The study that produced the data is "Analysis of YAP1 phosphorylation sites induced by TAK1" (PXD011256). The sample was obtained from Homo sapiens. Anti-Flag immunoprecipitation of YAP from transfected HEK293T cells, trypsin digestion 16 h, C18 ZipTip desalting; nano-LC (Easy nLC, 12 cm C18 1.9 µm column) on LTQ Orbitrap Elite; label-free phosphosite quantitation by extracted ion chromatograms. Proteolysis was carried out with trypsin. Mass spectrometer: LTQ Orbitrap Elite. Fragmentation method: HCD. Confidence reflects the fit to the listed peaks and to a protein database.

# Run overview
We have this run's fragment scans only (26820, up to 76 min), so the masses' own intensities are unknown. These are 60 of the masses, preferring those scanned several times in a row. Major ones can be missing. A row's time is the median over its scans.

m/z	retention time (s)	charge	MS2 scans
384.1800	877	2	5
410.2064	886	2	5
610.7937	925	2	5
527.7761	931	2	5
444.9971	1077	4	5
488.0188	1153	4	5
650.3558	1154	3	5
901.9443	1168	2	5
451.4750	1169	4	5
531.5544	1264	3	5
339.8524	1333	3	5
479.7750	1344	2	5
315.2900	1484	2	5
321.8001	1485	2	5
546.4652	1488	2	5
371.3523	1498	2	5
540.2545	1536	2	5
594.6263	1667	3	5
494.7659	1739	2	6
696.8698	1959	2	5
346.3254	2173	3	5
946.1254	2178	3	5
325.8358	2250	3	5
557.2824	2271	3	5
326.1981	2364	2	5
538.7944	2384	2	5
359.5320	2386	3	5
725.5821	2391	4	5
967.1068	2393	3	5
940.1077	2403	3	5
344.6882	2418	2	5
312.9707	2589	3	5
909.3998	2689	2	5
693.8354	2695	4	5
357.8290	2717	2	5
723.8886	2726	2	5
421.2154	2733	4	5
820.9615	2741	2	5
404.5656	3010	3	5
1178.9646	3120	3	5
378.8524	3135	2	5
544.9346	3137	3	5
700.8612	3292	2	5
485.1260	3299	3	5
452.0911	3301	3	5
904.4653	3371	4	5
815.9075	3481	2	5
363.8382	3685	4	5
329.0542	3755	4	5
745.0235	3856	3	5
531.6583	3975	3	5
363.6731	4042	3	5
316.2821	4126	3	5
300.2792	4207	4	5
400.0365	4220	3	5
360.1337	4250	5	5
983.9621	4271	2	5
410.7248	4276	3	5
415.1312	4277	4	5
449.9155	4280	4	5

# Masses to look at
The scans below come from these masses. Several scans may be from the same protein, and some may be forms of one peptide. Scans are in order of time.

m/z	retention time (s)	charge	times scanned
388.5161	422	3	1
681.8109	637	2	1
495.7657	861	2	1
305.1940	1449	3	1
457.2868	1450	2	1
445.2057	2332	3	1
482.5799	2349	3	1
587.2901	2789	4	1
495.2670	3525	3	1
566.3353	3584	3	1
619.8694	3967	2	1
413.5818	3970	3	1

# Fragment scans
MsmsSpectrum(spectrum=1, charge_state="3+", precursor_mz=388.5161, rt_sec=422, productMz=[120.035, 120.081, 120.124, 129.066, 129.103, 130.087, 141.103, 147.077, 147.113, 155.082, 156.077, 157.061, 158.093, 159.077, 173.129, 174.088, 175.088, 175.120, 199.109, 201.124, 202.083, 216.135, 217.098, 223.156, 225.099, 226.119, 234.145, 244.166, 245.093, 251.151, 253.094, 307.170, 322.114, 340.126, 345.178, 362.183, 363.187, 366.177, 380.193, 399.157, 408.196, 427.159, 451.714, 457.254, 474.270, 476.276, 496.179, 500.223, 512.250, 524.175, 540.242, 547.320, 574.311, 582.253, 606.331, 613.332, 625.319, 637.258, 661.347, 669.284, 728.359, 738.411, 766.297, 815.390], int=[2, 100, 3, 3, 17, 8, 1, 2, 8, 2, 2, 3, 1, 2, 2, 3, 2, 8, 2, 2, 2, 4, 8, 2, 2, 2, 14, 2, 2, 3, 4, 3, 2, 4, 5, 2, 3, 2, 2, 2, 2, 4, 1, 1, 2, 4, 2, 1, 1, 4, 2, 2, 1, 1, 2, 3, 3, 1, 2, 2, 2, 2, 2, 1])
Peak identities: 120.08 = imm F | 129.10 = y1-H2O+ | 234.15 = y2+ | 130.09 = y1-NH3+ | 147.11 = y1+ | 345.18 = y3-H2O+ | 476.28 = y4+ | 340.13 = SDH internal | 253.09 = DH internal | 216.14 = y2-H2O+ | 427.16 = SSDH internal | 613.33 = y5+ | 251.15 = HI internal | 363.19 = y3+ | 174.09 = NS-CO internal | 307.17 = y5++ | 225.10 = DH-CO internal | 223.16 = HI-CO internal | 245.09 = b2-NH3+ | 362.18 = HIE-H2O internal | 728.36 = y6+ | 322.11 = SDH-H2O internal | 366.18 = DHI internal | 202.08 = NS internal | 380.19 = HIE internal | 408.20 = y7++ | 500.22 = y9-NH3++ | 451.71 = y8++ | 815.39 = y7+
Best hit: FNSSDHIESK
Confidence: almost certain, 99%

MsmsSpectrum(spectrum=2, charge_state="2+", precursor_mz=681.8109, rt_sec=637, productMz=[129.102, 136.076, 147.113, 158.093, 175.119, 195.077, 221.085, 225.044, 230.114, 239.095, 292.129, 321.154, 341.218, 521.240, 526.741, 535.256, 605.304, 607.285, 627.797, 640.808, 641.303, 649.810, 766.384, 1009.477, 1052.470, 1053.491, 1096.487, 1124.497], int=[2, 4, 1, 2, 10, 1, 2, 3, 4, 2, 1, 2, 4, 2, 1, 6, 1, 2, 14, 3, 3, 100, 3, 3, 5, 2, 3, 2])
Peak identities: none made
Best hit: unknown

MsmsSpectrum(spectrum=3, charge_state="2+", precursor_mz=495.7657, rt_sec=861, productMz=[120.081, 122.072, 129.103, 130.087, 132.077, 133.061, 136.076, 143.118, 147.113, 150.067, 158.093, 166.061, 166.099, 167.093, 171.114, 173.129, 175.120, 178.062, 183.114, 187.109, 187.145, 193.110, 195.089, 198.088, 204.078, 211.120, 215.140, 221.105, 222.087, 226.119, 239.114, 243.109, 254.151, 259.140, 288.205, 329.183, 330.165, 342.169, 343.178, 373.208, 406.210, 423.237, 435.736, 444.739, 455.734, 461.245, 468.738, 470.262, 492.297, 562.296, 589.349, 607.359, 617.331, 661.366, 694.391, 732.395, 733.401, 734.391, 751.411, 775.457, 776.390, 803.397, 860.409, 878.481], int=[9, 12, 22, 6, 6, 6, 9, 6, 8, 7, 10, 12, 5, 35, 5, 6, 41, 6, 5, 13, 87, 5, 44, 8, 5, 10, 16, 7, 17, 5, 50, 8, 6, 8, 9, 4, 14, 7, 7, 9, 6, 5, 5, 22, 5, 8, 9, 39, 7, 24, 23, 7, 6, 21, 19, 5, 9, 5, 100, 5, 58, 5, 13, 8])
Peak identities: 187.15 = a2+ | 776.39 = y7+ | 175.12 = y1+ | 562.30 = y5+ | 661.37 = y6+ | 215.14 = b2+ | 330.17 = b3+ | 158.09 = y1-NH3+ | 461.25 = y4+ | 343.18 = y3-NH3+
Best hit: TLDVTTGQR
Confidence: almost certain, 99%

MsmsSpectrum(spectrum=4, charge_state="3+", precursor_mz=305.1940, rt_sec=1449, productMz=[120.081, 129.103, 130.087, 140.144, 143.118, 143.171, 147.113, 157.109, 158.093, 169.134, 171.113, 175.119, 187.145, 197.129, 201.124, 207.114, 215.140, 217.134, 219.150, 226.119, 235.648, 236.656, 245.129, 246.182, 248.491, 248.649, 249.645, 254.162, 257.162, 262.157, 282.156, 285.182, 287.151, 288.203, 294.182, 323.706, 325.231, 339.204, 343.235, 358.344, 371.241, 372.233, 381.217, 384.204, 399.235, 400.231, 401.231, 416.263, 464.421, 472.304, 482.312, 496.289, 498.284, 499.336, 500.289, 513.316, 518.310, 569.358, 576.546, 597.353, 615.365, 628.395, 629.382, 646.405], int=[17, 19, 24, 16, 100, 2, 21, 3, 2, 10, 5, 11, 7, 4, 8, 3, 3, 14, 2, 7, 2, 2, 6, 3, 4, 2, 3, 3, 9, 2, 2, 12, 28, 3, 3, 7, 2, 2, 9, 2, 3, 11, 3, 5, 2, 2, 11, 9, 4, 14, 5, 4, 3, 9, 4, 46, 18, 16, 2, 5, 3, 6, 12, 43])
Peak identities: 143.12 = a2+ | 646.41 = y5+ | 130.09 = y1-NH3+ | 147.11 = y1+ | 129.10 = y1-H2O+ | 120.08 = imm F | 217.13 = PF-CO internal | 629.38 = y5-NH3+ | 372.23 = y6++ | 401.23 = PFR internal | 169.13 = PV-CO internal | 499.34 = y4+ | 343.24 = y3+ | 323.71 = y5++ | 245.13 = PF internal | 597.35 = PFRPV internal | 482.31 = y4-NH3+ | 171.11 = b2+ | 197.13 = PV internal | 248.49 = y6+++ | 246.18 = y2+ | 498.28 = PFRP internal | 254.16 = RP internal
Best hit: GIPFRPVK
Confidence: almost certain, 99%

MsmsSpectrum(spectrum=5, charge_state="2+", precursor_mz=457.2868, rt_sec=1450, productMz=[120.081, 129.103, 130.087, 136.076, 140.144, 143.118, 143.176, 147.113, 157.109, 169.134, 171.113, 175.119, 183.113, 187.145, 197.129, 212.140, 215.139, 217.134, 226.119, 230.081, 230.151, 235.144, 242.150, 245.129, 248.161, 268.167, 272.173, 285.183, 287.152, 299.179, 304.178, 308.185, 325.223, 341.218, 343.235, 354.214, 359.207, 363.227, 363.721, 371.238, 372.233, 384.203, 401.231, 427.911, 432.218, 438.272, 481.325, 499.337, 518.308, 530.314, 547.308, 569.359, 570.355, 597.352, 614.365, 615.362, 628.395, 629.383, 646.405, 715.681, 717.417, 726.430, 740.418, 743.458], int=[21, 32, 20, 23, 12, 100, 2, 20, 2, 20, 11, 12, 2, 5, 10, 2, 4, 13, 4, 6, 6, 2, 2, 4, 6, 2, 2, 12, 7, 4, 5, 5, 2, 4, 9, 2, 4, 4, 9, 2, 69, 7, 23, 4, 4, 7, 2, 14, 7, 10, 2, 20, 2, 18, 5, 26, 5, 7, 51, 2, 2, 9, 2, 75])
The same neutral mass as scan 4, in a different charge state and at about the same time. The peaks in common include scan 4's b2+, y1+, y3+, y4+, y5+ and y6++.
Peak identities: 143.12 = a2+ | 743.46 = y6+ | 372.23 = y6++ | 646.41 = y5+ | 129.10 = y1-H2O+ | 401.23 = PFR internal | 120.08 = imm F | 147.11 = y1+ | 130.09 = y1-NH3+ | 169.13 = PV-CO internal | 597.35 = PFRPV internal | 499.34 = y4+ | 217.13 = PF-CO internal | 171.11 = b2+ | 197.13 = PV internal | 343.24 = y3+ | 363.72 = y6-NH3++ | 726.43 = y6-NH3+ | 629.38 = y5-NH3+ | 304.18 = FR internal | 245.13 = PF internal | 268.17 = b3+ | 481.33 = y4-H2O+ | 325.22 = y3-H2O+
Best hit: GIPFRPVK
Confidence: highly likely, 95%

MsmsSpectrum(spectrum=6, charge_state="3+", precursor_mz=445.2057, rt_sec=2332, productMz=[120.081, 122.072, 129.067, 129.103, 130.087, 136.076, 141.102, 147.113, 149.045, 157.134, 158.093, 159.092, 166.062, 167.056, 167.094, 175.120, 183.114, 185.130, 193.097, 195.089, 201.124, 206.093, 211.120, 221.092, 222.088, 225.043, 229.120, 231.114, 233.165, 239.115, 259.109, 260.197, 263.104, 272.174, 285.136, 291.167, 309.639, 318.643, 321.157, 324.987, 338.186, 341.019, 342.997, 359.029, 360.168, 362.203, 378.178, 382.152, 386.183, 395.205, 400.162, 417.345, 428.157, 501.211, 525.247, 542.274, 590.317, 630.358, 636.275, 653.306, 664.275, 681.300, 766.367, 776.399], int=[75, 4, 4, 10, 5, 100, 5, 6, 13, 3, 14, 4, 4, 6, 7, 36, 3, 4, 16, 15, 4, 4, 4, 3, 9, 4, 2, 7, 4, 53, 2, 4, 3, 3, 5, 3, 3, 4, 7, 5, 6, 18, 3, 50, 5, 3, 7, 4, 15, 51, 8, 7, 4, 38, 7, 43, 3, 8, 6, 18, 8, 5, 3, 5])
Peak identities: 136.08 = imm Y | 120.08 = imm F | 239.12 = b2+ | 395.21 = y3+ | 542.27 = y4+ | 501.21 = b4+ | 175.12 = y1+ | 653.31 = y5-NH3+ | 193.10 = GY-CO internal | 386.18 = b3+ | 158.09 = y1-NH3+ | 400.16 = HFD internal | 664.28 = b5+ | 321.16 = y2-NH3+ | 525.25 = y4-NH3+ | 378.18 = y3-NH3+ | 338.19 = y2+ | 636.28 = a5+ | 285.14 = HF internal | 211.12 = a2+ | 221.09 = GY internal | 263.10 = FD internal
Best hit: THFDYQFGYR
Confidence: almost certain, 99%

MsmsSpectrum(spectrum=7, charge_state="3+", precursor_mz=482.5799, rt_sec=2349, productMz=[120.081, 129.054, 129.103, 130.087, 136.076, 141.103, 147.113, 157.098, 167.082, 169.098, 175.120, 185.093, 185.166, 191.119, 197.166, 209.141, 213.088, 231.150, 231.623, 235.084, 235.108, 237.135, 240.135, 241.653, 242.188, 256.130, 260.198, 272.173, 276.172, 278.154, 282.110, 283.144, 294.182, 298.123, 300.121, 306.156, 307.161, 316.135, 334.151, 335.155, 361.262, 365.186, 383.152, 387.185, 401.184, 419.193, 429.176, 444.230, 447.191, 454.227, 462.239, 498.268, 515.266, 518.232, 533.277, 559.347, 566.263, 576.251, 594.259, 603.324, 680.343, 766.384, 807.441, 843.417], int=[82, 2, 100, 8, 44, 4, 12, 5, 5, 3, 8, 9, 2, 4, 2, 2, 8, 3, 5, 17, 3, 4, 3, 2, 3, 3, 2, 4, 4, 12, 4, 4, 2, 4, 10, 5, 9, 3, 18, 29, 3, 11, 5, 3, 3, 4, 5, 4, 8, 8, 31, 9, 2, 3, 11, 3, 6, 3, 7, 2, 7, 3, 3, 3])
Peak identities: 129.10 = y1-H2O+ | 120.08 = imm F | 136.08 = imm Y | 462.24 = y4+ | 147.11 = y1+ | 278.15 = y2+ | 365.19 = y3+ | 533.28 = y5+ | 185.09 = PS internal | 130.09 = y1-NH3+ | 680.34 = y6+ | 594.26 = y10-NH3++ | 167.08 = PS-H2O internal | 231.62 = y4++ | 157.10 = PS-CO internal | 444.23 = y4-H2O+ | 141.10 = AP-CO internal | 298.12 = PSM-H2O internal | 242.19 = b2+ | 766.38 = b6+ | 316.14 = PSM internal | 256.13 = APS internal | 843.42 = y7+ | 169.10 = AP internal | 515.27 = y5-H2O+ | 603.32 = b5+
Best hit: IKETMYFAPSMK
Confidence: almost certain, 99%

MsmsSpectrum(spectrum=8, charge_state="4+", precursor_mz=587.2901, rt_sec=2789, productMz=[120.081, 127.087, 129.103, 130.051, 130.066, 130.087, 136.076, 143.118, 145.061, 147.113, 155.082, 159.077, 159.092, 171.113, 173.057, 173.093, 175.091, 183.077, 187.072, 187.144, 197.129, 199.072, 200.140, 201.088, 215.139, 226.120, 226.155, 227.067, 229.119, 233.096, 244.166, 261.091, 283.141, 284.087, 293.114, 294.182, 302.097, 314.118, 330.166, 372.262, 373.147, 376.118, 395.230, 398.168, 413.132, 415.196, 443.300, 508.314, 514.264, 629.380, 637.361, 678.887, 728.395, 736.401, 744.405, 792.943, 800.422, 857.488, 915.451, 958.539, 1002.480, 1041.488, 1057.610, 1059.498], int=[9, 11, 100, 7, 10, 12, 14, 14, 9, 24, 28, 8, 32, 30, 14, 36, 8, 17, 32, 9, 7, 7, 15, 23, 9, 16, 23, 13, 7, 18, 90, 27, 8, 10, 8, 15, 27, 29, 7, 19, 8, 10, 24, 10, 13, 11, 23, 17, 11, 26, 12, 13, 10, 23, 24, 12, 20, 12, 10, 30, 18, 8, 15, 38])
Peak identities: 129.10 = y1-H2O+ | 244.17 = y2+ | 173.09 = a2+ | 159.09 = imm W | 958.54 = y8+ | 314.12 = b3-H2O+ | 302.10 = EDG internal | 629.38 = y5+ | 147.11 = y1+ | 744.41 = y6+ | 226.16 = y2-H2O+ | 736.40 = y13++ | 201.09 = b2+ | 443.30 = y4+ | 372.26 = y3+ | 183.08 = b2-H2O+ | 1057.61 = y9+ | 678.89 = y12++ | 857.49 = y7+ | 792.94 = y14++ | 130.09 = y1-NH3+ | 415.20 = LDW internal | 376.12 = MED internal | 284.09 = EDG-H2O internal | 330.17 = TLD internal
Best hit: EAMEDGEIDGNKVTLDWAKPK
Confidence: almost certain, 99%

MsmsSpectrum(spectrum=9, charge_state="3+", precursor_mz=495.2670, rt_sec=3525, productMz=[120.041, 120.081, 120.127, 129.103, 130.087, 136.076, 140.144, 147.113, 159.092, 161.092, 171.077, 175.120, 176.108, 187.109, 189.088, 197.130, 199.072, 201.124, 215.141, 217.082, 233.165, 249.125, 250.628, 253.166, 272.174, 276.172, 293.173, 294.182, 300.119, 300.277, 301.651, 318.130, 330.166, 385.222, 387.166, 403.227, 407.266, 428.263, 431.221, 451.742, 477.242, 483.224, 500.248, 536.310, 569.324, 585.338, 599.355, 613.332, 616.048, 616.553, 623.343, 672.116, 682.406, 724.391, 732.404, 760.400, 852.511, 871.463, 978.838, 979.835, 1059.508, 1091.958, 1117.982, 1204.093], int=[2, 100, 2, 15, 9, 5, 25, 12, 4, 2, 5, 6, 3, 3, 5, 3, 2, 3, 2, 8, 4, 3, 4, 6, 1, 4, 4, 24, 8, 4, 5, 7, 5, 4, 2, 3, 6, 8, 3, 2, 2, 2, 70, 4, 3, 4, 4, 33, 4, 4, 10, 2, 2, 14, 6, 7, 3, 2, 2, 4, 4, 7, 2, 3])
Peak identities: 120.08 = imm F | 500.25 = b4+ | 613.33 = b5+ | 294.18 = y2+ | 129.10 = y1-H2O+ | 724.39 = y6+ | 147.11 = y1+ | 623.34 = y5+ | 130.09 = y1-NH3+ | 300.12 = TSE-H2O internal | 217.08 = SE internal | 760.40 = b6+ | 318.13 = TSE internal | 407.27 = y3+ | 732.40 = a6+ | 253.17 = b2-NH3+ | 189.09 = TS internal | 171.08 = TS-H2O internal | 330.17 = SEI internal | 536.31 = y4+ | 385.22 = b3+ | 585.34 = a5+ | 276.17 = y2-H2O+ | 250.63 = b4++ | 1059.51 = b9-H2O+ | 249.13 = FT internal | 387.17 = RDD internal | 483.22 = b4-NH3+ | 199.07 = SE-H2O internal | 871.46 = y7+ | 161.09 = TS-CO internal
Best hit: IRDDLFTSEIFK
Confidence: almost certain, 99%

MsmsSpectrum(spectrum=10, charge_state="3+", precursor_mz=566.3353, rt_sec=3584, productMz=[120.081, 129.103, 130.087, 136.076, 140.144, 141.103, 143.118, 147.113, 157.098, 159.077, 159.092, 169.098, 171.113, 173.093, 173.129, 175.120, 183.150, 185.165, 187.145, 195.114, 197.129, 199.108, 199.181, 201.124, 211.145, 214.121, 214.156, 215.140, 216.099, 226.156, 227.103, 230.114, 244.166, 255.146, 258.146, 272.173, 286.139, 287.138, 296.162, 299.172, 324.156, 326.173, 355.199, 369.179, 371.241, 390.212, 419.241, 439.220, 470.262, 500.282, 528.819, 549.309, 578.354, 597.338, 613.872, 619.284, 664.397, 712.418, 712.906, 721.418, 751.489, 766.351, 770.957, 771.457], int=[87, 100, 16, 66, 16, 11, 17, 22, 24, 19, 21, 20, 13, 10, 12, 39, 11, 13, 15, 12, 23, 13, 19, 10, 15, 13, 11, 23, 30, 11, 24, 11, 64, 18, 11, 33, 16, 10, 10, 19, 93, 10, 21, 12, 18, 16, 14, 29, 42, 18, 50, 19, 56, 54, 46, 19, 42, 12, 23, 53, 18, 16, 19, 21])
Peak identities: none made
Best hit: unassigned

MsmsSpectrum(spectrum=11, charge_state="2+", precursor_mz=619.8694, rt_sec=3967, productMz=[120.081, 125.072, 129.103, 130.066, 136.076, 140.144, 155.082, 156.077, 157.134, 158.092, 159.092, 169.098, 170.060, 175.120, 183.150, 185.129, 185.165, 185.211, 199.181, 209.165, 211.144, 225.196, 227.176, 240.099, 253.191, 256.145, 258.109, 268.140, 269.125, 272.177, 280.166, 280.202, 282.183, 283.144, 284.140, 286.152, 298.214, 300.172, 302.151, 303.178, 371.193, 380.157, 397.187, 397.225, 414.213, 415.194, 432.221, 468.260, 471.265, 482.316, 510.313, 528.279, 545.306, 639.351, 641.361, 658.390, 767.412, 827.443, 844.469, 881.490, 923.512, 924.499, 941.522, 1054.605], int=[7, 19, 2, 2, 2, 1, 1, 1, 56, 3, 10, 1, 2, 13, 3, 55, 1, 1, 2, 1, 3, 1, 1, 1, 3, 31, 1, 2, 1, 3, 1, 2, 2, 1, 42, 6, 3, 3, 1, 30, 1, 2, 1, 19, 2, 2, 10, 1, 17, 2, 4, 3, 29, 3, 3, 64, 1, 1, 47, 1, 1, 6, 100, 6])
Peak identities: 941.52 = y7+ | 658.39 = y5+ | 157.13 = a2+ | 185.13 = b2+ | 844.47 = y6+ | 284.14 = PW internal | 256.15 = PW-CO internal | 303.18 = y2+ | 545.31 = y4+ | 397.23 = LPW internal | 471.27 = y7++ | 175.12 = y1+ | 159.09 = imm W | 432.22 = y3+ | 1054.61 = y8+ | 286.15 = y2-NH3+ | 924.50 = y7-NH3+ | 510.31 = LLPW internal | 183.15 = LP-CO internal | 272.18 = WL-CO internal | 298.21 = b3+ | 158.09 = y1-NH3+ | 639.35 = PWLLE internal | 528.28 = y4-NH3+ | 300.17 = WL internal | 641.36 = y5-NH3+ | 211.14 = LP internal | 199.18 = LL-CO internal | 415.19 = y3-NH3+ | 414.21 = y3-H2O+ | 280.20 = b3-H2O+ | 827.44 = y6-NH3+ | 240.10 = EQ-H2O internal | 767.41 = PWLLEQ internal | 923.51 = y7-H2O+ | 227.18 = LL internal | 258.11 = EQ internal | 371.19 = LEQ internal
Best hit: ALLPWLLEQR
Confidence: almost certain, 99%

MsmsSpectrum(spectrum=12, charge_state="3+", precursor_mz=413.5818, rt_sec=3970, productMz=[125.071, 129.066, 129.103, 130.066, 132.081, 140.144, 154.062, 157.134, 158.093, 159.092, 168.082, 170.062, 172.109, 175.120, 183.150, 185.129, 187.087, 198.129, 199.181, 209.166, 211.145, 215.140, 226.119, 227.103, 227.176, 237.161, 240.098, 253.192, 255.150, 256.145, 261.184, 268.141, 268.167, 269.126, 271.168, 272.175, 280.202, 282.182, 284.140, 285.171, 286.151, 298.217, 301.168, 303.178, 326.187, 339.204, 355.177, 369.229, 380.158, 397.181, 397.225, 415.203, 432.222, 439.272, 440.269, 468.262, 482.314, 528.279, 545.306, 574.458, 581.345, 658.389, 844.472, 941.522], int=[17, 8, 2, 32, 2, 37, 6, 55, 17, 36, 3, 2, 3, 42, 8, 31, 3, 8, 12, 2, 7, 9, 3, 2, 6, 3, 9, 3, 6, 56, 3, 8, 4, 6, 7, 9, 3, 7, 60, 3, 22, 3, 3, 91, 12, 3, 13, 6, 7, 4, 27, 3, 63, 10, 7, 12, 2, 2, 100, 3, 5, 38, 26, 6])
Same neutral mass as scan 11, in a different charge state and at about the same time. Recurring here: scan 11's b3+, y1+, y2+, y3+, y4+, y5+, y6+ and y7+.
Peak identities: 545.31 = y4+ | 303.18 = y2+ | 432.22 = y3+ | 284.14 = PW internal | 256.15 = PW-CO internal | 157.13 = a2+ | 175.12 = y1+ | 658.39 = y5+ | 159.09 = imm W | 185.13 = b2+ | 397.23 = LPW internal | 844.47 = y6+ | 286.15 = y2-NH3+ | 158.09 = y1-NH3+ | 199.18 = LL-CO internal | 183.15 = LP-CO internal | 211.15 = LP internal | 941.52 = y7+ | 227.18 = LL internal | 581.35 = b5+ | 298.22 = b3+ | 285.17 = y2-H2O+ | 280.20 = b3-H2O+ | 528.28 = y4-NH3+
Best hit: ALLPWLLEQR
Confidence: almost certain, 99%

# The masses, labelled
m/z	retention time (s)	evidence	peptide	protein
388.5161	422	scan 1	FNSSDHIESK	NAF1
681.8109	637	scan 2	unlabelled	-
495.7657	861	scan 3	TLDVTTGQR	SYNCRIP (or a close relative)
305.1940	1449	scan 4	GIPFRPVK	TRMT2A
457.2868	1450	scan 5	GIPFRPVK	TRMT2A
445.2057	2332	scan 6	THFDYQFGYR	LARP1
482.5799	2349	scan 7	IKETMYFAPSMK	NAF1
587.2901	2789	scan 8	EAMEDGEIDGNKVTLDWAKPK	NCL
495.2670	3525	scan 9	IRDDLFTSEIFK	TRMT2A
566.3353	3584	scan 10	unlabelled	-
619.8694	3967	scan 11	ALLPWLLEQR	TRMT2A
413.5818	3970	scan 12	ALLPWLLEQR	TRMT2A

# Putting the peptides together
- Scans 1 and 7: 2 peptides of H/ACA ribonucleoprotein complex non-core subunit NAF1 (NAF1, Q96HR8). These scans cover residues 256-265 and 269-280 of its 494 residues.
- Scans 4, 5, 9, 11 and 12: 3 peptides of tRNA (uracil-5-)-methyltransferase homolog A (TRMT2A, Q8IZ69). These scans cover residues 63-74, 208-217 and 560-567 of its 625 residues.